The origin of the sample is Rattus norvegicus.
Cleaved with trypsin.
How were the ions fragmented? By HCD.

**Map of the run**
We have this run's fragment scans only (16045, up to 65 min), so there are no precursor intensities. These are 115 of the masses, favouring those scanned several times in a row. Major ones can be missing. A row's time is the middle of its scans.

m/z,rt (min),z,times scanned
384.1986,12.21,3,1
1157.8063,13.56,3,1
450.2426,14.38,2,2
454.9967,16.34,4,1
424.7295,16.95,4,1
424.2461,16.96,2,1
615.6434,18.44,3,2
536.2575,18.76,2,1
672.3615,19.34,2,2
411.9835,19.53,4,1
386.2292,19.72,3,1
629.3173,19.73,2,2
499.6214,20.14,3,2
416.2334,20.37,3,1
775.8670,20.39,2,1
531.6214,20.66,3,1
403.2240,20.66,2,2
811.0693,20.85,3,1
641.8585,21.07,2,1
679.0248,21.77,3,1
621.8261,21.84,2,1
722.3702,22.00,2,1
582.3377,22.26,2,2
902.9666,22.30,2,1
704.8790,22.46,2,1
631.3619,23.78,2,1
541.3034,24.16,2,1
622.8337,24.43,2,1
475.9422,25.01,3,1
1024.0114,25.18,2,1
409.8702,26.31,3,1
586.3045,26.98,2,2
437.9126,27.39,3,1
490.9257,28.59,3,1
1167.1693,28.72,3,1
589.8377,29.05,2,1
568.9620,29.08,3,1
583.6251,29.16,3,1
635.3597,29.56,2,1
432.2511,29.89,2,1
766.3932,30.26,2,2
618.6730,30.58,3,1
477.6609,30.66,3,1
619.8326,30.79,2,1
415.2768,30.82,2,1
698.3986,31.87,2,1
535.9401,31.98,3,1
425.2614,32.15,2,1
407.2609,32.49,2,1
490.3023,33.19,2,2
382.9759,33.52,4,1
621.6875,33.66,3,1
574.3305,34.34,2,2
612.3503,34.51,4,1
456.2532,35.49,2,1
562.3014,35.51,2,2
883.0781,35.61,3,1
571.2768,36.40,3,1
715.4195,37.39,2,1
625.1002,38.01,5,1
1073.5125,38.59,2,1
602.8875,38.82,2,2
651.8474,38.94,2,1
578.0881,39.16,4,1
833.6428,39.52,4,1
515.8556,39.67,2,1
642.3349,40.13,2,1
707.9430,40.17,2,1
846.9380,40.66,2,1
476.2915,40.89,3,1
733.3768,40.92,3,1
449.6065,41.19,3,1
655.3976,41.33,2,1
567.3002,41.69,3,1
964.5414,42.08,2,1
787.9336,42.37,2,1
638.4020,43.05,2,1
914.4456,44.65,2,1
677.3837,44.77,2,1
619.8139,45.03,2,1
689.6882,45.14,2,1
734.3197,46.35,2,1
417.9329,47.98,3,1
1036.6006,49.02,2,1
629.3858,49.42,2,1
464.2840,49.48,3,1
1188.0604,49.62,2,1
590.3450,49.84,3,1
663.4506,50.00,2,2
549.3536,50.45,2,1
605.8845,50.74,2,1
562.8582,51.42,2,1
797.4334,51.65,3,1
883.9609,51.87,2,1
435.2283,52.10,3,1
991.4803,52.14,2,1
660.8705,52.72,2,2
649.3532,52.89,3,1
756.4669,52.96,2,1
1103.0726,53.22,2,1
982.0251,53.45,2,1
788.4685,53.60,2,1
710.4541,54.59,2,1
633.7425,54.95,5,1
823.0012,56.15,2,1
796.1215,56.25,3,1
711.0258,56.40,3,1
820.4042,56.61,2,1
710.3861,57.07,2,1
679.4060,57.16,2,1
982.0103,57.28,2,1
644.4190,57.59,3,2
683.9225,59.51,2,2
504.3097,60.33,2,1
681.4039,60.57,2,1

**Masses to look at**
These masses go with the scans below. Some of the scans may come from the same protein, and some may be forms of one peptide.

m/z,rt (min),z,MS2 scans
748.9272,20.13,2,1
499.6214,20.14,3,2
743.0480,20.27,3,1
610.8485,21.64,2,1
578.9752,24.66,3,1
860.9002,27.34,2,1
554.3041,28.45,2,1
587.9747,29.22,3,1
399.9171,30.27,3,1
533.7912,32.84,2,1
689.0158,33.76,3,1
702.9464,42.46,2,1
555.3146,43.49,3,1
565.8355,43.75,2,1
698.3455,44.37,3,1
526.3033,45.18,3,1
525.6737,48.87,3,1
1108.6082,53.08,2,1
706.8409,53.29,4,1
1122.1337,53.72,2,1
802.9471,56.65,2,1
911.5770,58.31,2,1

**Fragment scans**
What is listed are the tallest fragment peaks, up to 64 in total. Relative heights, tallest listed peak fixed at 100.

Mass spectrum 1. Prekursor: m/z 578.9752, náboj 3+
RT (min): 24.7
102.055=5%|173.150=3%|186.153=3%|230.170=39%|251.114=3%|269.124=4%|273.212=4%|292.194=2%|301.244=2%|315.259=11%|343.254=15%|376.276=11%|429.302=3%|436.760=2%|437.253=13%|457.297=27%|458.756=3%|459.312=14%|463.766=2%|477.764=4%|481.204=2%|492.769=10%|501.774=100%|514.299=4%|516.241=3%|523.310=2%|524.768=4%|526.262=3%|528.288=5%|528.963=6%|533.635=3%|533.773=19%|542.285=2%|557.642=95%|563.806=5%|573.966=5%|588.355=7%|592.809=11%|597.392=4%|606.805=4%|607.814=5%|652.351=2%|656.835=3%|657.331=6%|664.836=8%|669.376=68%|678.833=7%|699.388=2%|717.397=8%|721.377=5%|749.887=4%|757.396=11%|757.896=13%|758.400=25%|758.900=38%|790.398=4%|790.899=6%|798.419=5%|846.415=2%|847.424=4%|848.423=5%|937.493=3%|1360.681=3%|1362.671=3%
Candidates, best first:
1. [TMT6plex]-INPDEREEM[Oxidation]K[TMT6plex] | 99%
Marked peaks: 102.055 is E immonium, 230.170 is intact tag, 315.259 is a(1), 343.254 is b(1), 376.276 is y(1), 429.302 is a(2), 457.297 is b(2), 459.312 is y(2)-CH4SO, 477.764 is b(6)++, 501.774 is y(6)-CH4SO++, 523.310 is y(2), 524.768 is y(6)-H2O++, 533.773 is y(6)++, 542.285 is b(7)++, 557.642 is prec-CH4SO+++, 588.355 is y(3)-CH4SO, 606.805 is b(8)++, 652.351 is y(3), 669.376 is b(4), 717.397 is y(4)-CH4SO, 798.419 is b(5), 937.493 is y(5)

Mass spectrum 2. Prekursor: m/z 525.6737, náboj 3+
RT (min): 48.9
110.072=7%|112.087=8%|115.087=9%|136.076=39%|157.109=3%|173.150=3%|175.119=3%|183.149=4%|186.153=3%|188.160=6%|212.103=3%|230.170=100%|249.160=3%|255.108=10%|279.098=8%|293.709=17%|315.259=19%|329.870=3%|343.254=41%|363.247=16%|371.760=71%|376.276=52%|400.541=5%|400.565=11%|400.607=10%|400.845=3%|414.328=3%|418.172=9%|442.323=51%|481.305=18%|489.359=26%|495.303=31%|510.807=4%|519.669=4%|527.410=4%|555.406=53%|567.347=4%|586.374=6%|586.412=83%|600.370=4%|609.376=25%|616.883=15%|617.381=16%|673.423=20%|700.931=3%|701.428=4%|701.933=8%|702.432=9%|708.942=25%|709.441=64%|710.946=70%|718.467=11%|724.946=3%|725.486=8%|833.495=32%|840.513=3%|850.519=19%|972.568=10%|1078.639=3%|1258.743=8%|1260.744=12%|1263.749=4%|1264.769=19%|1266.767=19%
Candidates, best first:
1. [TMT6plex]-LVLYDRPLK[TMT6plex] | 99%
Marked peaks: 112.087 is R-NH3 immonium, 136.076 is Y immonium, 230.170 is intact tag, 279.098 is YD internal, 293.709 is y(3)++, 315.259 is a(1), 343.254 is b(1), 363.247 is y(4)-NH3++, 371.760 is y(4)++, 376.276 is y(1), 414.328 is a(2), 442.323 is b(2), 489.359 is y(2), 495.303 is b(6)++, 510.807 is y(6)++, 519.669 is prec-H2O+++, 527.410 is a(3), 555.406 is b(3), 567.347 is y(7)++, 586.412 is y(3), 600.370 is b(8)++, 616.883 is y(8)++, 617.381 is y(8)++ iso1, 718.467 is b(4), 725.486 is y(4)-NH3, 833.495 is b(5), 840.513 is y(5)-NH3, 972.568 is b(6)-NH3

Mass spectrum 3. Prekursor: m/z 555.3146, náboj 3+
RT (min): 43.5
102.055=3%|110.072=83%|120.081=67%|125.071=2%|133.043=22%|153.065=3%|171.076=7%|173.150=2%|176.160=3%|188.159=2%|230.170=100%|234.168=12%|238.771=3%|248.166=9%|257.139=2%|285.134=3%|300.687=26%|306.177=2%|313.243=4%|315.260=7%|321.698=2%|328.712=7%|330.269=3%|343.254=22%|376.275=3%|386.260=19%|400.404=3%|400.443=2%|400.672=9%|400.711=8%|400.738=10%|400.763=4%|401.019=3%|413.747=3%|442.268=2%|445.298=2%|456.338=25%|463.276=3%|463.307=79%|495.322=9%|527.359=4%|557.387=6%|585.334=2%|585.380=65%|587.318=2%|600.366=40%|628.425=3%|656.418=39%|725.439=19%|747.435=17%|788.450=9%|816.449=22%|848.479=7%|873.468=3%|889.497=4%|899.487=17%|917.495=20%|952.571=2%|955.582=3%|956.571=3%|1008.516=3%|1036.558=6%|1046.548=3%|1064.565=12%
Candidates, best first:
1. [TMT6plex]-LLEAC[Carbamidomethyl]TFHK[TMT6plex]S | 99%
Marked peaks: 102.055 is E immonium, 110.072 is H immonium, 120.081 is F immonium, 133.043 is C(cam) immonium, 230.170 is intact tag, 257.139 is FH-CO internal, 285.134 is FH internal, 300.687 is y(3)++, 315.260 is a(1), 343.254 is b(1), 445.298 is y(2)-H2O, 456.338 is b(2), 463.307 is y(2), 495.322 is HK[TMT6plex] internal, 557.387 is a(3), 585.380 is b(3), 600.366 is y(3), 628.425 is a(4), 656.418 is b(4), 747.435 is y(4), 788.450 is a(5), 816.449 is b(5), 848.479 is y(5), 889.497 is a(6), 899.487 is b(6)-H2O, 917.495 is b(6), 1008.516 is y(6), 1046.548 is b(7)-H2O, 1064.565 is b(7)

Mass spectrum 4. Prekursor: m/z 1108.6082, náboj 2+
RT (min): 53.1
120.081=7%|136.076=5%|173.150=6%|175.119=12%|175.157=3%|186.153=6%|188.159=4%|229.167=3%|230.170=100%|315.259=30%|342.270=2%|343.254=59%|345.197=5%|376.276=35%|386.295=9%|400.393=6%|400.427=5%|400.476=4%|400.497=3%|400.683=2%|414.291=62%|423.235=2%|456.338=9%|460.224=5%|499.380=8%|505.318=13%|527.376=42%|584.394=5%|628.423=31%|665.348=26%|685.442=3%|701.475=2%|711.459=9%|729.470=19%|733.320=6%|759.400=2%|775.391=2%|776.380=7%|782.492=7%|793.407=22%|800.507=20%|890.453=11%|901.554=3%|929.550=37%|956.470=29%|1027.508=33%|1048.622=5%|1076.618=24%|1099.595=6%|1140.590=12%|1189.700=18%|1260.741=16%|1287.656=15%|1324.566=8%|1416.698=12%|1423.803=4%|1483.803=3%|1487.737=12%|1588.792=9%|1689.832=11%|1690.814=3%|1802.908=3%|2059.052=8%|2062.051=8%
Candidates, best first:
1. [TMT6plex]-LALTTAEFLAYQC[Carbamidomethyl]EK[TMT6plex] | 99%
Marked peaks: 120.081 is F immonium, 136.076 is Y immonium, 230.170 is intact tag, 315.259 is a(1), 343.254 is b(1), 376.276 is y(1), 386.295 is a(2), 414.291 is b(2), 499.380 is a(3), 505.318 is y(2), 527.376 is b(3), 628.423 is b(4), 665.348 is y(3), 701.475 is a(5), 711.459 is b(5)-H2O, 729.470 is b(5), 775.391 is y(4)-H2O, 776.380 is y(4)-NH3, 782.492 is b(6)-H2O, 793.407 is y(4), 800.507 is b(6), 901.554 is a(7), 929.550 is b(7), 956.470 is y(5), 1027.508 is y(6), 1048.622 is a(8), 1076.618 is b(8), 1099.595 is prec-H2O++, 1140.590 is y(7), 1189.700 is b(9), 1260.741 is b(10), 1287.656 is y(8), 1416.698 is y(9), 1423.803 is b(11), 1487.737 is y(10), 1588.792 is y(11), 1689.832 is y(12), 1802.908 is y(13)

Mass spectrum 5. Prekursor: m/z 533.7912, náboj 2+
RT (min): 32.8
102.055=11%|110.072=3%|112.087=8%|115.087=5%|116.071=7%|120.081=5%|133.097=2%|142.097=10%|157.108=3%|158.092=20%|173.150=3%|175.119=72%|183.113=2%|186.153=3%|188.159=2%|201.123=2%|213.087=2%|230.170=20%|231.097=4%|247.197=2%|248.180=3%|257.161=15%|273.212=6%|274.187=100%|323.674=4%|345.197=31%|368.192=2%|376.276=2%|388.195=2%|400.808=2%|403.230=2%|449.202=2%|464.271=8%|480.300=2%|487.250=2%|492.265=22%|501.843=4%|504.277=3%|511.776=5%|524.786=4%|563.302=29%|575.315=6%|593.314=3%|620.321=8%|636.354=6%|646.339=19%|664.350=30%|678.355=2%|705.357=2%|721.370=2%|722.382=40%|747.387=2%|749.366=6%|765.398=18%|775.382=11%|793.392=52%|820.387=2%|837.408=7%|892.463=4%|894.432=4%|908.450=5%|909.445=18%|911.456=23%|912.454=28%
Candidates, best first:
1. [TMT6plex]-DFATEVR | 99%
Marked peaks: 102.055 is E immonium, 112.087 is R-NH3 immonium, 120.081 is F immonium, 157.108 is y(1)-H2O, 158.092 is y(1)-NH3, 175.119 is y(1), 213.087 is TE-H2O internal, 230.170 is intact tag, 231.097 is TE internal, 257.161 is y(2)-NH3, 274.187 is y(2), 345.197 is b(1), 403.230 is y(3), 449.202 is FATE internal, 464.271 is a(2), 487.250 is y(4)-NH3, 492.265 is b(2), 504.277 is y(4), 524.786 is prec-H2O++, 563.302 is b(3), 575.315 is y(5), 636.354 is a(4), 646.339 is b(4)-H2O, 664.350 is b(4), 705.357 is y(6)-NH3, 722.382 is y(6), 765.398 is a(5), 775.382 is b(5)-H2O, 793.392 is b(5), 892.463 is b(6)

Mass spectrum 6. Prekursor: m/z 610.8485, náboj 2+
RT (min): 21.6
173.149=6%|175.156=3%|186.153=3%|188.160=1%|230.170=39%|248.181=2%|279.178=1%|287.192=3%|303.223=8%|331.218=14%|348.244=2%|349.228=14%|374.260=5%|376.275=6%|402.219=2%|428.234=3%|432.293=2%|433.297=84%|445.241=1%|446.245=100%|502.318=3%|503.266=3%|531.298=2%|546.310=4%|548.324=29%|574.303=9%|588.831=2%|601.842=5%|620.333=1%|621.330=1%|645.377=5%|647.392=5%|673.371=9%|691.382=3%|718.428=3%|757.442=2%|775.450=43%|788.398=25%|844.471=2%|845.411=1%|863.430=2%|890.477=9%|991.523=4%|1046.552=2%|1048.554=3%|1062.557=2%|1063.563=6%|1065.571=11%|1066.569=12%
Candidates, best first:
1. [TMT6plex]-TN[Deamidated]NIDGK[TMT6plex] | 98%
Marked peaks: 230.170 is intact tag, 303.223 is a(1), 331.218 is b(1), 376.275 is y(1), 428.234 is b(2)-H2O, 433.297 is y(2), 446.245 is b(2), 531.298 is y(3)-NH3, 548.324 is y(3), 601.842 is prec-H2O++, 645.377 is a(4), 673.371 is b(4), 757.442 is y(5)-H2O, 775.450 is y(5), 788.398 is b(5), 845.411 is b(6), 890.477 is y(6)

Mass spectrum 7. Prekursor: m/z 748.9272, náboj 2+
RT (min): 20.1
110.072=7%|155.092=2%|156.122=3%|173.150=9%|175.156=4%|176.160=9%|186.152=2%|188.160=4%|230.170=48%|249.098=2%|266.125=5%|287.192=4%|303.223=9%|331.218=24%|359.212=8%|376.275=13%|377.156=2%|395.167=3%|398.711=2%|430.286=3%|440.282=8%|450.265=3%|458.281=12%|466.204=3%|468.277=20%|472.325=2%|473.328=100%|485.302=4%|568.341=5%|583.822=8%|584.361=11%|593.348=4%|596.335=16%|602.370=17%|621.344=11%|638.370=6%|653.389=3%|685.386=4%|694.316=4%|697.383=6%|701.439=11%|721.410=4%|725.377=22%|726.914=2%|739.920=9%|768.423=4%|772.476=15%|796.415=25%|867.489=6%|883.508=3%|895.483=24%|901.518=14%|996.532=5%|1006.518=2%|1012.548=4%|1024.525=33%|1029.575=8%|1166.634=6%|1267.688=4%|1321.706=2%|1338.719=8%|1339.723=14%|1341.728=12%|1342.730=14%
Candidates, best first:
1. [TMT6plex]-THQEAVEPK[TMT6plex] | 99%
Marked peaks: 110.072 is H immonium, 230.170 is intact tag, 266.125 is HQ internal, 303.223 is a(1), 331.218 is b(1), 376.275 is y(1), 377.156 is HQE-H2O internal, 395.167 is HQE internal, 398.711 is b(5)++, 440.282 is a(2), 450.265 is b(2)-H2O, 466.204 is HQEA internal, 468.277 is b(2), 473.328 is y(2), 568.341 is a(3), 583.822 is y(8)++, 584.361 is y(3)-H2O, 596.335 is b(3), 602.370 is y(3), 697.383 is a(4), 701.439 is y(4), 725.377 is b(4), 739.920 is prec-H2O++, 768.423 is a(5), 772.476 is y(5), 796.415 is b(5), 867.489 is a(6), 883.508 is y(6)-H2O, 895.483 is b(6), 901.518 is y(6), 996.532 is a(7), 1006.518 is b(7)-H2O, 1012.548 is y(7)-NH3, 1024.525 is b(7), 1029.575 is y(7), 1166.634 is y(8)

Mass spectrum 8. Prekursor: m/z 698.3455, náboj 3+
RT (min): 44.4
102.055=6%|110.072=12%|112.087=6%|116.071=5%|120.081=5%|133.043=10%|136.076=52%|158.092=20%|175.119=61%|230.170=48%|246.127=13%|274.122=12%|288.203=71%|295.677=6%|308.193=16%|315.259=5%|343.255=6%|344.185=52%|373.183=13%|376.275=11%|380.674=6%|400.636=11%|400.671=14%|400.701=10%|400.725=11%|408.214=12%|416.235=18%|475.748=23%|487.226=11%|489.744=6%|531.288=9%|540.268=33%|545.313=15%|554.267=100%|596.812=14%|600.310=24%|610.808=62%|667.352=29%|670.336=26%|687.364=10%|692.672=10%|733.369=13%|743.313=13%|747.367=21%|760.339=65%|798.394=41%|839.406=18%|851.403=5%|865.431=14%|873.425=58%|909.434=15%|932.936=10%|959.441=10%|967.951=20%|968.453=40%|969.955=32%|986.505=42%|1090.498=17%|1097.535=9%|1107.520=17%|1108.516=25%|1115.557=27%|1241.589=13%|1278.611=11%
Candidates, best first:
1. [TMT6plex]-ADRDQYELLC[Carbamidomethyl]LD[Dehydrated]NTR | 90%
Marked peaks: 102.055 is E immonium, 112.087 is R-NH3 immonium, 133.043 is C(cam) immonium, 136.076 is Y immonium, 158.092 is y(1)-NH3, 175.119 is y(1), 230.170 is intact tag, 246.127 is LC[Carbamidomethyl]-CO internal, 274.122 is LC[Carbamidomethyl] internal, 344.185 is b(4)++, 373.183 is y(3)-NH3, 380.674 is y(6)++, 408.214 is b(5)++, 416.235 is b(2), 487.226 is y(4), 489.744 is b(6)++, 554.267 is b(7)++, 600.310 is y(5), 610.808 is b(8)++, 667.352 is b(9)++, 670.336 is b(4)-NH3, 687.364 is b(4), 692.672 is prec-NH3+++, 743.313 is y(6)-NH3, 747.367 is b(10)++, 760.339 is y(6), 798.394 is b(5)-NH3, 839.406 is y(13)++, 873.425 is y(7), 909.434 is b(13)++, 986.505 is y(8), 1090.498 is b(7)-NH3, 1097.535 is y(9)-H2O, 1107.520 is b(7), 1115.557 is y(9), 1278.611 is y(10)

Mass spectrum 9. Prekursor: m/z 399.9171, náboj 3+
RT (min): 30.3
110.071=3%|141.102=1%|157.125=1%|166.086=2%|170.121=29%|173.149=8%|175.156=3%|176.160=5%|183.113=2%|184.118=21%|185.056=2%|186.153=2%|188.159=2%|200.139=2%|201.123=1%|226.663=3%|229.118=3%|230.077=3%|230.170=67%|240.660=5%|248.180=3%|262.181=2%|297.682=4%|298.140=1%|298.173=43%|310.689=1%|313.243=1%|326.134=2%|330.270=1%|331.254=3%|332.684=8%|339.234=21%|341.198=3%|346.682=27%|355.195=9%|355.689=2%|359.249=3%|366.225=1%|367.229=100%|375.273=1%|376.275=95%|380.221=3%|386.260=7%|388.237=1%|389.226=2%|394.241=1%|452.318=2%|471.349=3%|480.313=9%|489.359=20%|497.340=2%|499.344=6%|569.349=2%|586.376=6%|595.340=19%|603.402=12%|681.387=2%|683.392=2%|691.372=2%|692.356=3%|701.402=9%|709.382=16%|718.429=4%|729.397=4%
Candidates, best first:
1. [TMT6plex]-HLN[Deamidated]GGIK[TMT6plex] | 95%
Marked peaks: 110.071 is H immonium, 184.118 is b(1)++, 201.123 is LN[Deamidated]-CO internal, 229.118 is LN[Deamidated] internal, 230.077 is N[Deamidated]GG internal, 230.170 is intact tag, 240.660 is b(2)++, 298.173 is b(3)++, 339.234 is a(1), 346.682 is b(5)-NH3++, 355.195 is b(5)++, 359.249 is y(1)-NH3, 367.229 is b(1), 376.275 is y(1), 394.241 is prec-NH3+++, 452.318 is a(2), 471.349 is y(2)-H2O, 480.313 is b(2), 489.359 is y(2), 586.376 is y(4)-NH3, 595.340 is b(3), 603.402 is y(4), 681.387 is a(5), 691.372 is b(5)-H2O, 692.356 is b(5)-NH3, 701.402 is y(5)-NH3, 709.382 is b(5), 718.429 is y(5)

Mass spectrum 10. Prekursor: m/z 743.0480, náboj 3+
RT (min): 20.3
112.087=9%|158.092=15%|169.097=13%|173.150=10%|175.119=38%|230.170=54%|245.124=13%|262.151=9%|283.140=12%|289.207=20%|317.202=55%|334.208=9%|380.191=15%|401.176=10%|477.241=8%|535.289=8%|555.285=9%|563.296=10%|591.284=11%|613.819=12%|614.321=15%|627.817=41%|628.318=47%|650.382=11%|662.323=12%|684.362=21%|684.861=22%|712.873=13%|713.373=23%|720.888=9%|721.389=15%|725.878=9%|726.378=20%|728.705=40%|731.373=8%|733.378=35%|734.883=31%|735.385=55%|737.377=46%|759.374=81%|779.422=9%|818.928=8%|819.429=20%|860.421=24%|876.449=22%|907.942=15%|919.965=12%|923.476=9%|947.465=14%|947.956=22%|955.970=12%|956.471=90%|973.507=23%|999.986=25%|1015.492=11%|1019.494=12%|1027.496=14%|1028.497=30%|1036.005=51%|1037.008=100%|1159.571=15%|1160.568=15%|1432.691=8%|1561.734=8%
Candidates, best first:
1. [TMT6plex]-SPPREGSQGELTPANSQSR | 99%
Marked peaks: 112.087 is R-NH3 immonium, 158.092 is y(1)-NH3, 169.097 is PA internal, 175.119 is y(1), 230.170 is intact tag, 245.124 is y(2)-NH3, 262.151 is y(2), 283.140 is PAN internal, 289.207 is a(1), 317.202 is b(1), 334.208 is b(4)++, 380.191 is y(7)++, 401.176 is ANSQ internal, 477.241 is y(4), 563.296 is b(9)++, 591.284 is y(5), 627.817 is b(10)++, 628.318 is b(10)++ iso1, 650.382 is b(4)-NH3, 662.323 is y(6), 684.362 is b(11)++, 684.861 is b(11)++ iso1, 725.878 is b(12)-H2O++, 734.883 is b(12)++, 735.385 is b(12)++ iso1, 737.377 is prec-NH3+++, 759.374 is y(7), 779.422 is b(5)-NH3, 818.928 is b(14)++, 860.421 is y(8), 923.476 is b(7)-NH3, 947.465 is y(18)-NH3++, 955.970 is y(18)++, 956.471 is y(9)-NH3, 973.507 is y(9), 1159.571 is y(11), 1160.568 is y(11) iso1

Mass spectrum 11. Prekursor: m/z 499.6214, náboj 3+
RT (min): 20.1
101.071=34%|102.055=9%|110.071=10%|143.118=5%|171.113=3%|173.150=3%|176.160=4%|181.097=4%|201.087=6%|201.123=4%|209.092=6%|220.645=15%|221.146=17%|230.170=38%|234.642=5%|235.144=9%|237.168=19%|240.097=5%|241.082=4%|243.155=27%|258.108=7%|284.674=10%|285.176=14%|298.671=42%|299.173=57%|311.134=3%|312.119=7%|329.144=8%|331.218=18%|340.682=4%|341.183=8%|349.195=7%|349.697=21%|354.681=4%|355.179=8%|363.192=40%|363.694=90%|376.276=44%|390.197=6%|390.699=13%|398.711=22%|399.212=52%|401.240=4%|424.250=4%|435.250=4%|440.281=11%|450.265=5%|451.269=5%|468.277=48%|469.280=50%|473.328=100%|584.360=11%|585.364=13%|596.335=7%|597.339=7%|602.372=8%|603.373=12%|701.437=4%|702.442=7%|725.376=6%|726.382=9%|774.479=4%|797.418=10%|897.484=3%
The same neutral mass as scan 7, at another charge and at about the same time. Shared peaks include scan 7's b(2), b(3), b(4), b(5)++, y(1), y(2), y(3) and y(4).
Candidates, best first:
1. [TMT6plex]-THQEAVEPK[TMT6plex] | 99%
Marked peaks: 101.071 is Q immonium, 102.055 is E immonium, 110.071 is H immonium, 230.170 is intact tag, 234.642 is b(2)++, 237.168 is y(2)++, 298.671 is b(3)++, 311.134 is QEA-H2O internal, 329.144 is QEA internal, 331.218 is b(1), 354.681 is b(4)-NH3++, 363.192 is b(4)++, 376.276 is y(1), 390.197 is b(5)-NH3++, 398.711 is b(5)++, 440.281 is a(2), 450.265 is b(2)-H2O, 468.277 is b(2), 473.328 is y(2), 584.360 is y(3)-H2O, 596.335 is b(3), 602.372 is y(3), 701.437 is y(4), 725.376 is b(4)

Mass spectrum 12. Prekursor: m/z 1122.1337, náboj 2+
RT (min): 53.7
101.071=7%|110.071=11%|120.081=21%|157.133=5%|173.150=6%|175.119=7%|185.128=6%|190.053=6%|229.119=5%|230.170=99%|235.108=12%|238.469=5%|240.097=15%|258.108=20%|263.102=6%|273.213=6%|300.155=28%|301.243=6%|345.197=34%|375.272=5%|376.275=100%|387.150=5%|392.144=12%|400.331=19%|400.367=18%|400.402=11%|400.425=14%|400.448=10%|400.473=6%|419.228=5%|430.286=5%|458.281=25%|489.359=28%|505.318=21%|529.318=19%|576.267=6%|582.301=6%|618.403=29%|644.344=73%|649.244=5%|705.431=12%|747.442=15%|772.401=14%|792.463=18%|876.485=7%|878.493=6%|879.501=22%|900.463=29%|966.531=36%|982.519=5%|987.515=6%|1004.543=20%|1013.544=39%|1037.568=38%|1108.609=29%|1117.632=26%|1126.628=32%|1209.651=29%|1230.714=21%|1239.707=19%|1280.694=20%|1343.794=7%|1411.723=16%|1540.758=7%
Candidates, best first:
1. [TMT6plex]-DLADQQLLIQEEEIK[TMT6plex] | 99%
Marked peaks: 101.071 is Q immonium, 157.133 is LA-CO internal, 185.128 is LA internal, 230.170 is intact tag, 240.097 is QE-H2O internal, 258.108 is QE internal, 300.155 is LAD internal, 345.197 is b(1), 376.275 is y(1), 387.150 is QEE internal, 430.286 is a(2), 458.281 is b(2), 489.359 is y(2), 529.318 is b(3), 618.403 is y(3), 644.344 is b(4), 747.442 is y(4), 772.401 is b(5), 876.485 is y(5), 900.463 is b(6), 987.515 is y(6)-NH3, 1004.543 is y(6), 1013.544 is b(7), 1108.609 is b(8)-H2O, 1117.632 is y(7), 1126.628 is b(8), 1230.714 is y(8), 1239.707 is b(9), 1343.794 is y(9)

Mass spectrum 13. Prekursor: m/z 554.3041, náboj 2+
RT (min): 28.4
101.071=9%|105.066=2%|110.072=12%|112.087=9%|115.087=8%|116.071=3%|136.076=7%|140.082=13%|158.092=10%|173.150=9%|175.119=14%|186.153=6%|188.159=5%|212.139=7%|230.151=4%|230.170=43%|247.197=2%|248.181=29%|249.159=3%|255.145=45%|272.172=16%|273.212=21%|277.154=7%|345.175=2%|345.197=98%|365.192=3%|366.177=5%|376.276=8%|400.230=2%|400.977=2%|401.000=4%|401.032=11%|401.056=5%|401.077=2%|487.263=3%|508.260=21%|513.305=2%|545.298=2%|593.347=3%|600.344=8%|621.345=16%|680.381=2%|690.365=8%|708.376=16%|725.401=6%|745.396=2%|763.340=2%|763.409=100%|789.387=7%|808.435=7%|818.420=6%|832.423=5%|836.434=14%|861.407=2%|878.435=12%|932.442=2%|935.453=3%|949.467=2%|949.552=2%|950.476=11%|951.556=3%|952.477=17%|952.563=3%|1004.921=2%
Candidates, best first:
1. [TMT6plex]-N[Deamidated]YLSQPR | 99%
Marked peaks: 101.071 is Q immonium, 112.087 is R-NH3 immonium, 136.076 is Y immonium, 158.092 is y(1)-NH3, 175.119 is y(1), 230.170 is intact tag, 249.159 is YL-CO internal, 255.145 is y(2)-NH3, 272.172 is y(2), 277.154 is YL internal, 345.197 is b(1), 400.230 is y(3), 487.263 is y(4), 508.260 is b(2), 545.298 is prec-H2O++, 593.347 is a(3), 600.344 is y(5), 621.345 is b(3), 680.381 is a(4), 690.365 is b(4)-H2O, 708.376 is b(4), 745.396 is y(6)-H2O, 763.409 is y(6), 808.435 is a(5), 818.420 is b(5)-H2O, 836.434 is b(5)

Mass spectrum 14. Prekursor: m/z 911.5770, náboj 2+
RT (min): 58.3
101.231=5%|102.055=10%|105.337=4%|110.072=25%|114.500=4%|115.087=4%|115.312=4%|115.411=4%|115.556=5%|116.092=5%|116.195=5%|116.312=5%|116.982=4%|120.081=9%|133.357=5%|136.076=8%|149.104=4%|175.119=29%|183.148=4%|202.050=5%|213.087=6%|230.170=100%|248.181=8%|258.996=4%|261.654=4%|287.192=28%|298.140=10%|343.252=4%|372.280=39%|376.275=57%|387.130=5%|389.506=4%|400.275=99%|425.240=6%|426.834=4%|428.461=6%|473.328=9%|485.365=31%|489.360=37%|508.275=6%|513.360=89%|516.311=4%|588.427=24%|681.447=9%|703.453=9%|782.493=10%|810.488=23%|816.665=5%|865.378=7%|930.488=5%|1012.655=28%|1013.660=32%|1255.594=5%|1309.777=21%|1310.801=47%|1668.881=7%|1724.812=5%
Candidates, best first:
1. [TMT6plex]-GLLPAEPIVDVLK[TMT6plex] | 99%
Marked peaks: 102.055 is E immonium, 230.170 is intact tag, 287.192 is b(1), 298.140 is PAE internal, 372.280 is a(2), 376.275 is y(1), 400.275 is b(2), 425.240 is PIVD internal, 485.365 is a(3), 489.360 is y(2), 508.275 is PAEPI internal, 513.360 is b(3), 588.427 is y(3), 681.447 is b(5), 703.453 is y(4), 782.493 is a(6), 810.488 is b(6), 1012.655 is y(7), 1013.660 is y(7) iso1, 1309.777 is y(10)

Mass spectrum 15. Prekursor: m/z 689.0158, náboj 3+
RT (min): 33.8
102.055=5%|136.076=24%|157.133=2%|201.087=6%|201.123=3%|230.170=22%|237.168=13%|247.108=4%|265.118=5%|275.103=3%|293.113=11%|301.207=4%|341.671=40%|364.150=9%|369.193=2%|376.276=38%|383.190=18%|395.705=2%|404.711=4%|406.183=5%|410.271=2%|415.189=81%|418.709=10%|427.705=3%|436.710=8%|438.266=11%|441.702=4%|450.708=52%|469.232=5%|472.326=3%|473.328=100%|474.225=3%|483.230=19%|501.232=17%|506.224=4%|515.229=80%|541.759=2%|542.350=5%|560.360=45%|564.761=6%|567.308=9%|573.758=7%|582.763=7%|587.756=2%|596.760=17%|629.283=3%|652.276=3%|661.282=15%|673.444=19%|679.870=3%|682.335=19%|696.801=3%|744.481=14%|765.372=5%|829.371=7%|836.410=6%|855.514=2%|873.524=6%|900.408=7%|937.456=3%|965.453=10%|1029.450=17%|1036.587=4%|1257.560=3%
Candidates, best first:
1. [TMT6plex]-AHEDM[Oxidation]AEYEALSPK[TMT6plex] | 99%
Marked peaks: 102.055 is E immonium, 136.076 is Y immonium, 201.087 is AE internal, 201.123 is LS internal, 230.170 is intact tag, 237.168 is y(2)++, 265.118 is EY-CO internal, 275.103 is EY-H2O internal, 293.113 is EY internal, 301.207 is b(1), 341.671 is b(4)++, 364.150 is AEY internal, 376.276 is y(1), 406.183 is b(5)-H2O++, 410.271 is a(2), 415.189 is b(5)++, 438.266 is b(2), 441.702 is b(6)-H2O++, 450.708 is b(6)++, 473.328 is y(2), 506.224 is b(7)-H2O++, 515.229 is b(7)++, 542.350 is y(3)-H2O, 560.360 is y(3), 567.308 is b(3), 587.756 is b(8)-H2O++, 596.760 is b(8)++, 652.276 is b(9)-H2O++, 661.282 is b(9)++, 673.444 is y(4), 682.335 is b(4), 696.801 is b(10)++, 744.481 is y(5), 765.372 is b(5)-CH4SO, 829.371 is b(5), 836.410 is b(6)-CH4SO, 855.514 is y(6)-H2O, 873.524 is y(6), 900.408 is b(6), 965.453 is b(7)-CH4SO, 1029.450 is b(7), 1036.587 is y(7), 1257.560 is b(9)-CH4SO

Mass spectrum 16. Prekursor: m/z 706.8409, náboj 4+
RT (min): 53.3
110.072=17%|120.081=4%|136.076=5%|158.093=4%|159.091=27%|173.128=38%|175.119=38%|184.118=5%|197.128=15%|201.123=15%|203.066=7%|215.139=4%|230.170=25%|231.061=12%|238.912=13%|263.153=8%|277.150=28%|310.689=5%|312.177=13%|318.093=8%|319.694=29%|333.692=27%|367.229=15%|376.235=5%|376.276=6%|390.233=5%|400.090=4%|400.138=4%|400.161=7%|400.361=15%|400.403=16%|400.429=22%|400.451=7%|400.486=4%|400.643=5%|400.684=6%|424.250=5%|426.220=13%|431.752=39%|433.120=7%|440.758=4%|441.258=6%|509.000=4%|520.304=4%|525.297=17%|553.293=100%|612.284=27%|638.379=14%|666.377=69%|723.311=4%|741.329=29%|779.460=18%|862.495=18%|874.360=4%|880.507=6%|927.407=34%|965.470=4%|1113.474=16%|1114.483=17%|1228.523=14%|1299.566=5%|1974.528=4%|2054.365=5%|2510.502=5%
Candidates, best first:
1. [TMT6plex]-HGEIITVLDDSDANWWEGENHR selected as M+2 | 80%
2. [TMT6plex]-HGEIITVLDDSDAN[Deamidated]WWEGENHR selected as M+1 | 20%
A deamidated peptide is hard to tell from a heavier isotope of the unmodified one.
Marked peaks (first sequence): 110.072 is H immonium, 158.093 is y(1)-NH3, 159.091 is W immonium, 173.128 is TV-CO internal, 175.119 is y(1), 184.118 is b(1)++, 197.128 is IT-H2O internal, 201.123 is TV internal, 203.066 is DS internal, 215.139 is IT internal, 230.170 is intact tag, 231.061 is DD internal, 277.150 is b(3)++, 312.177 is y(2), 318.093 is DDS internal, 333.692 is b(4)++, 367.229 is b(1), 390.233 is b(5)++, 424.250 is b(2), 426.220 is y(3), 431.752 is b(6)-H2O++, 433.120 is DDSD internal, 440.758 is b(6)++, 441.258 is b(6)++ iso1, 525.297 is a(3), 553.293 is b(3), 612.284 is y(5), 638.379 is a(4), 666.377 is b(4), 723.311 is y(6)-H2O, 741.329 is y(6), 779.460 is b(5), 862.495 is b(6)-H2O, 880.507 is b(6), 927.407 is y(7)

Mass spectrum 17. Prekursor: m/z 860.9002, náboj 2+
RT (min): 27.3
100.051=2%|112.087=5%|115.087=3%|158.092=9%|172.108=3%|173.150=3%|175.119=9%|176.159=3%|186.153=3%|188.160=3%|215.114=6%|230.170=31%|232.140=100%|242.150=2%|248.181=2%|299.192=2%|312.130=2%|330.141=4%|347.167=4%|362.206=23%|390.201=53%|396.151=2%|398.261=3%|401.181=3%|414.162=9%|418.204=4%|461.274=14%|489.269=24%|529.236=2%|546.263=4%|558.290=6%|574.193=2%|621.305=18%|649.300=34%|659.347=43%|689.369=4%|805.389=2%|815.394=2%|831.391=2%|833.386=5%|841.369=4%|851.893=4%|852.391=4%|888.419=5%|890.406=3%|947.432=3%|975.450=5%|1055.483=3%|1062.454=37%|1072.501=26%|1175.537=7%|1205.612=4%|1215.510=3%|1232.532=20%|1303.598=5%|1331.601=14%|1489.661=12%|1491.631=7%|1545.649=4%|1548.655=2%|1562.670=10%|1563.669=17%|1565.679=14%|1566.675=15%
Candidates, best first:
1. [TMT6plex]-C[Carbamidomethyl]VC[Carbamidomethyl]PSGGDLQADGR | 99%
Marked peaks: 112.087 is R-NH3 immonium, 158.092 is y(1)-NH3, 175.119 is y(1), 215.114 is y(2)-NH3, 230.170 is intact tag, 232.140 is y(2), 242.150 is LQ internal, 330.141 is y(3)-NH3, 347.167 is y(3), 362.206 is a(1), 390.201 is b(1), 401.181 is y(4)-NH3, 414.162 is PSGGD internal, 418.204 is y(4), 461.274 is a(2), 489.269 is b(2), 529.236 is y(5)-NH3, 546.263 is y(5), 621.305 is a(3), 649.300 is b(3), 659.347 is y(6), 805.389 is a(5), 831.391 is y(8), 833.386 is b(5), 851.893 is prec-H2O++, 852.391 is prec-NH3++, 888.419 is y(9), 890.406 is b(6), 947.432 is b(7), 975.450 is y(10), 1055.483 is y(11)-NH3, 1062.454 is b(8), 1072.501 is y(11), 1175.537 is b(9), 1215.510 is y(12)-NH3, 1232.532 is y(12), 1303.598 is b(10), 1331.601 is y(13), 1489.661 is b(12)

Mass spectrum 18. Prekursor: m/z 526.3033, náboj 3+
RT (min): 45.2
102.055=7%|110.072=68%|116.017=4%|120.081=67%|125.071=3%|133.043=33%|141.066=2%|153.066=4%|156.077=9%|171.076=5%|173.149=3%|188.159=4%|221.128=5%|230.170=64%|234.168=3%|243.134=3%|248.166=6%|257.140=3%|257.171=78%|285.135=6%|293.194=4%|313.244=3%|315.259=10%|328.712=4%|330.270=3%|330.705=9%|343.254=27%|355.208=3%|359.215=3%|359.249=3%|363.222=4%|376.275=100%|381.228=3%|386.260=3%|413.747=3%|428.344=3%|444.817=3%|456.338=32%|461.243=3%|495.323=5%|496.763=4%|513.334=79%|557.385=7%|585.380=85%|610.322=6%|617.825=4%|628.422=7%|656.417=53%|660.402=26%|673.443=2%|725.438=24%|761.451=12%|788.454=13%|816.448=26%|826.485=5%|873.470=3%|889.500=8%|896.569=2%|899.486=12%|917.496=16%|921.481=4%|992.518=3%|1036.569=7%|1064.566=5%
Relative to scan 3, the neutral mass is about 87.03 Da lighter. Shared peaks include that scan's b(1), b(2), b(3), b(4), b(5), b(6) and b(7). Moved by the same mass, divided by the ion's charge: that scan's y(2) to 376.275 (y(1) here), y(3) to 513.334 (y(2) here), y(3)++ to 257.171 (y(2)++ here), y(4) to 660.402 (y(3) here), y(5) to 761.451 (y(4) here).
Candidates, best first:
1. [TMT6plex]-LLEAC[Carbamidomethyl]TFHK[TMT6plex] | 99%
Marked peaks: 102.055 is E immonium, 110.072 is H immonium, 120.081 is F immonium, 133.043 is C(cam) immonium, 230.170 is intact tag, 243.134 is LE internal, 257.140 is FH-CO internal, 257.171 is y(2)++, 285.135 is FH internal, 315.259 is a(1), 330.705 is y(3)++, 343.254 is b(1), 359.249 is y(1)-NH3, 376.275 is y(1), 381.228 is y(4)++, 428.344 is a(2), 456.338 is b(2), 461.243 is y(5)++, 495.323 is y(2)-H2O, 496.763 is y(6)++, 513.334 is y(2), 557.385 is a(3), 585.380 is b(3), 617.825 is y(8)++, 628.422 is a(4), 656.417 is b(4), 660.402 is y(3), 761.451 is y(4), 788.454 is a(5), 816.448 is b(5), 889.500 is a(6), 899.486 is b(6)-H2O, 917.496 is b(6), 921.481 is y(5), 992.518 is y(6), 1036.569 is a(7), 1064.566 is b(7)

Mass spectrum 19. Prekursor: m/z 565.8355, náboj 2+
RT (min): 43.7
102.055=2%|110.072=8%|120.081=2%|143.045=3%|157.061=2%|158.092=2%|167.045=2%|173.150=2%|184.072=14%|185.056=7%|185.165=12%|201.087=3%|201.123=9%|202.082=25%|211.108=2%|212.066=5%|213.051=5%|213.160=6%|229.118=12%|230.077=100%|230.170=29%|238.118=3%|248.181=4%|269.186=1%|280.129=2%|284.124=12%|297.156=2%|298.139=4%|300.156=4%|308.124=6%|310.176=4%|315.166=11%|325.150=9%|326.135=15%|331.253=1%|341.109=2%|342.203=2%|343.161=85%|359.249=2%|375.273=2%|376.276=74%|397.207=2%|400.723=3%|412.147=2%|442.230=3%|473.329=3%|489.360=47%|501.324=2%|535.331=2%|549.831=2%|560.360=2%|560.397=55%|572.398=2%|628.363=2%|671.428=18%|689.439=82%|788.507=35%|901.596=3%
Candidates, best first:
1. NDLVEALK[TMT6plex] | 99%
Marked peaks: 102.055 is E immonium, 185.165 is LV-CO internal, 201.087 is EA internal, 201.123 is DL-CO internal, 202.082 is a(2), 212.066 is b(2)-H2O, 213.051 is b(2)-NH3, 213.160 is LV internal, 229.118 is DL internal, 230.077 is b(2), 230.170 is intact tag, 300.156 is VEA internal, 315.166 is a(3), 325.150 is b(3)-H2O, 326.135 is b(3)-NH3, 342.203 is LVE internal, 343.161 is b(3), 359.249 is y(1)-NH3, 376.276 is y(1), 442.230 is b(4), 489.360 is y(2), 560.397 is y(3), 671.428 is y(4)-H2O, 689.439 is y(4), 788.507 is y(5), 901.596 is y(6)

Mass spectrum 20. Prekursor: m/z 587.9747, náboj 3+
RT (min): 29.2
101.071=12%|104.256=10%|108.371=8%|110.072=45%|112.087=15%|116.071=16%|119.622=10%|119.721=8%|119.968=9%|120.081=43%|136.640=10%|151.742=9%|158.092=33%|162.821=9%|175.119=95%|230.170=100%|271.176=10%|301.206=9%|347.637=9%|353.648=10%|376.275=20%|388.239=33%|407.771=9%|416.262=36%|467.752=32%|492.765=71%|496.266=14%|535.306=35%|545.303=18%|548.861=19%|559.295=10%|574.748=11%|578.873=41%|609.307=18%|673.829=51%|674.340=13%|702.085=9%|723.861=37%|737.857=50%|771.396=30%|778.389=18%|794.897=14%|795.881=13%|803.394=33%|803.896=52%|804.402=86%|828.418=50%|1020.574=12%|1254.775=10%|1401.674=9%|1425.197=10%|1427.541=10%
Candidates, best first:
1. [TMT6plex]-ASFQDRGPEEQLR | 99%
Marked peaks: 101.071 is Q immonium, 112.087 is R-NH3 immonium, 120.081 is F immonium, 158.092 is y(1)-NH3, 175.119 is y(1), 230.170 is intact tag, 271.176 is y(2)-NH3, 301.206 is b(1), 388.239 is b(2), 416.262 is y(3), 467.752 is b(6)++, 492.765 is y(8)++, 496.266 is b(7)++, 535.306 is b(3), 545.303 is y(4), 609.307 is b(9)++, 673.829 is b(10)++, 674.340 is y(5), 737.857 is b(11)++, 771.396 is y(6), 778.389 is b(5), 828.418 is y(7)

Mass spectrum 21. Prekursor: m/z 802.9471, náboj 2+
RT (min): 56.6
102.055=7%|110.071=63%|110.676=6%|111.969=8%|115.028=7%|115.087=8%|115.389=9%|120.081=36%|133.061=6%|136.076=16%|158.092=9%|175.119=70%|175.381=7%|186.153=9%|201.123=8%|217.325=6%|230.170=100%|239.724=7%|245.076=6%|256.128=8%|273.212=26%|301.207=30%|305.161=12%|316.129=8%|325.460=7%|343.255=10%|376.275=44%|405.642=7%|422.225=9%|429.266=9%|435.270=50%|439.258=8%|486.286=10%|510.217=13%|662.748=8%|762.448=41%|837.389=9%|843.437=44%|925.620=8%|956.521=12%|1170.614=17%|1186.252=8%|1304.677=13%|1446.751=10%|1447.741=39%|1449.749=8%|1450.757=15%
Candidates, best first:
1. [TMT6plex]-AQGLEDLVDIFR | 99%
Marked peaks: 102.055 is E immonium, 120.081 is F immonium, 158.092 is y(1)-NH3, 175.119 is y(1), 230.170 is intact tag, 245.076 is ED internal, 273.212 is a(1), 301.207 is b(1), 305.161 is y(2)-NH3, 429.266 is b(2), 435.270 is y(3), 486.286 is b(3), 762.448 is y(6), 843.437 is b(6), 956.521 is b(7), 1170.614 is b(9), 1304.677 is y(11)

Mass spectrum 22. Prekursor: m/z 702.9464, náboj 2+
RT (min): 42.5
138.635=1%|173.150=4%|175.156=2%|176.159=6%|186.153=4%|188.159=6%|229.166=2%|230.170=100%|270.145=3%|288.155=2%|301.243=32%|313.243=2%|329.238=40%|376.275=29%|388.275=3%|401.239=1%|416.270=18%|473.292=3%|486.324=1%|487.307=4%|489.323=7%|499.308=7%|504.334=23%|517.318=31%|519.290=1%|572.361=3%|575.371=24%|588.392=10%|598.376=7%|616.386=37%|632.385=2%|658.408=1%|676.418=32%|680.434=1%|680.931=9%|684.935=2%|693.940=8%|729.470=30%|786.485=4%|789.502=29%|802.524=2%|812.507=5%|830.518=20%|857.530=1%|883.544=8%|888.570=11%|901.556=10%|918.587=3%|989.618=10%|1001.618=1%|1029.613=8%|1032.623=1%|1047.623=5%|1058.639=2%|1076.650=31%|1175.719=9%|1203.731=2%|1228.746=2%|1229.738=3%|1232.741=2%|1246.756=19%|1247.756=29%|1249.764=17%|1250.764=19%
Candidates, best first:
1. [TMT6plex]-VSTVLTAQK[TMT6plex] | 99%
Marked peaks: 230.170 is intact tag, 270.145 is STV-H2O internal, 288.155 is STV internal, 301.243 is a(1), 329.238 is b(1), 376.275 is y(1), 388.275 is a(2), 401.239 is STVL internal, 416.270 is b(2), 486.324 is y(2)-H2O, 487.307 is y(2)-NH3, 489.323 is a(3), 499.308 is b(3)-H2O, 504.334 is y(2), 517.318 is b(3), 575.371 is y(3), 588.392 is a(4), 598.376 is b(4)-H2O, 616.386 is b(4), 658.408 is y(4)-H2O, 676.418 is y(4), 693.940 is prec-H2O++, 729.470 is b(5), 789.502 is y(5), 802.524 is a(6), 812.507 is b(6)-H2O, 830.518 is b(6), 883.544 is b(7)-H2O, 888.570 is y(6), 901.556 is b(7), 989.618 is y(7), 1001.618 is a(8), 1029.613 is b(8), 1058.639 is y(8)-H2O, 1076.650 is y(8)

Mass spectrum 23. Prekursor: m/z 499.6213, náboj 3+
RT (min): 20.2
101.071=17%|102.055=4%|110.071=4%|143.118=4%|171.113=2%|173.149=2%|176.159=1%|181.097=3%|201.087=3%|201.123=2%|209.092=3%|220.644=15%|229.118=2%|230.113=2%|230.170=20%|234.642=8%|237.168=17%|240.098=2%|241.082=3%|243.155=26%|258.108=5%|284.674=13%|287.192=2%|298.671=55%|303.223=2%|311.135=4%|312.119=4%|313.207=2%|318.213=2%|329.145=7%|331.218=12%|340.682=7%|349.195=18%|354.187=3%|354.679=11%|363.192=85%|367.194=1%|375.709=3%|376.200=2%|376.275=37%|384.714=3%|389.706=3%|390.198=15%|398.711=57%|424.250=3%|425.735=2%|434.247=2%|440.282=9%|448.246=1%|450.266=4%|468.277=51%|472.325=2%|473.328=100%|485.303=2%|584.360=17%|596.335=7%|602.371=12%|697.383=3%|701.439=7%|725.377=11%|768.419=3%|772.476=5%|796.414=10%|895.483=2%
The same precursor as scan 11 and at about the same time. The peaks in common include that scan's b(4), b(4)++, b(5)++, y(1), y(2), y(2)++, y(3) and y(4).
Candidates, best first:
1. [TMT6plex]-THQEAVEPK[TMT6plex] | 99%
Marked peaks: 101.071 is Q immonium, 102.055 is E immonium, 110.071 is H immonium, 143.118 is AV-CO internal, 171.113 is AV internal, 201.087 is EA internal, 201.123 is VE-CO internal, 229.118 is VE internal, 230.113 is QE-CO internal, 230.170 is intact tag, 234.642 is b(2)++, 237.168 is y(2)++, 240.098 is QE-H2O internal, 258.108 is QE internal, 298.671 is b(3)++, 303.223 is a(1), 311.135 is QEA-H2O internal, 329.145 is QEA internal, 331.218 is b(1), 354.187 is b(4)-H2O++, 354.679 is b(4)-NH3++, 363.192 is b(4)++, 376.275 is y(1), 389.706 is b(5)-H2O++, 390.198 is b(5)-NH3++, 398.711 is b(5)++, 440.282 is a(2), 448.246 is b(6)++, 450.266 is b(2)-H2O, 468.277 is b(2), 473.328 is y(2), 584.360 is y(3)-H2O, 596.335 is b(3), 602.371 is y(3), 697.383 is a(4), 701.439 is y(4), 725.377 is b(4), 768.419 is a(5), 772.476 is y(5), 796.414 is b(5), 895.483 is b(6)

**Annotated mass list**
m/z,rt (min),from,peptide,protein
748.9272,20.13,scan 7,[TMT6plex]-THQEAVEPK[TMT6plex],Hemgn
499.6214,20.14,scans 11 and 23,[TMT6plex]-THQEAVEPK[TMT6plex],Hemgn
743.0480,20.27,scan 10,[TMT6plex]-SPPREGSQGELTPANSQSR,Gps1
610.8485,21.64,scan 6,[TMT6plex]-TN[Deamidated]NIDGK[TMT6plex],Wdsub1
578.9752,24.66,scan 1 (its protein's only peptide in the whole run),[TMT6plex]-INPDEREEM[Oxidation]K[TMT6plex],Gclm (rests on one peptide)
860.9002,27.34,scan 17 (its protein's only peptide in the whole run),[TMT6plex]-C[Carbamidomethyl]VC[Carbamidomethyl]PSGGDLQADGR,Thbd (rests on one peptide)
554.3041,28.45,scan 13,[TMT6plex]-N[Deamidated]YLSQPR,Atp6v1b2
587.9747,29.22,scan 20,[TMT6plex]-ASFQDRGPEEQLR,Ntan1
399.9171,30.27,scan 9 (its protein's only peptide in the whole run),[TMT6plex]-HLN[Deamidated]GGIK[TMT6plex],Ttc39d (rests on one peptide)
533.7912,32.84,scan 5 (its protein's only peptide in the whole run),[TMT6plex]-DFATEVR,Stam2 (rests on one peptide)
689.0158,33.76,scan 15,[TMT6plex]-AHEDM[Oxidation]AEYEALSPK[TMT6plex],Hemgn
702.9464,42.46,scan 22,[TMT6plex]-VSTVLTAQK[TMT6plex],Tf
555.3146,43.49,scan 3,[TMT6plex]-LLEAC[Carbamidomethyl]TFHK[TMT6plex]S,Tf
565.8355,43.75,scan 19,NDLVEALK[TMT6plex],Capzb
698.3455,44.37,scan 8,[TMT6plex]-ADRDQYELLC[Carbamidomethyl]LD[Dehydrated]NTR,Tf
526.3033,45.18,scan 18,[TMT6plex]-LLEAC[Carbamidomethyl]TFHK[TMT6plex],Tf
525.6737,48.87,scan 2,[TMT6plex]-LVLYDRPLK[TMT6plex],Rbm15
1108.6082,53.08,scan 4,[TMT6plex]-LALTTAEFLAYQC[Carbamidomethyl]EK[TMT6plex],Atp6v1b2
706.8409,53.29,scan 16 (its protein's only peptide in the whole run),[TMT6plex]-HGEIITVLDDSDANWWEGENHR selected as M+2 (uncertain),Stam2 (rests on one peptide)
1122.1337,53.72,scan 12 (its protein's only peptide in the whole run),[TMT6plex]-DLADQQLLIQEEEIK[TMT6plex],Pcnt (rests on one peptide)
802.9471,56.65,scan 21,[TMT6plex]-AQGLEDLVDIFR,Wdsub1
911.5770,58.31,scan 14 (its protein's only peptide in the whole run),[TMT6plex]-GLLPAEPIVDVLK[TMT6plex],Tacc3 (rests on one peptide)

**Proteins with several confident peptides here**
- Scans 3, 8, 18 and 22: 4 peptides of Serotransferrin (Tf, P12346). These scans cover residues 237-251, 616-624 and 689-698 of its 698 residues.
- Scans 4 and 13: 2 peptides of V-type proton ATPase subunit B, brain isoform (Atp6v1b2, P62815). These scans cover residues 38-44 and 277-291 of its 511 residues.
- Scans 5 and 16: 2 peptides of Signal transducing adapter molecule 2 (Stam2, Q5XHY7). These scans cover residues 88-94 and 225-246 of its 523 residues.
- Scans 6 and 21: 2 peptides of WD repeat, SAM and U-box domain-containing protein 1 (Wdsub1, Q5FVN8). These scans cover residues 343-361 of its 476 residues.
- Scans 7, 11, 15 and 23: 2 peptides of Hemogen (Hemgn, Q6AZ54). These scans cover residues 210-223 and 383-391 of its 514 residues.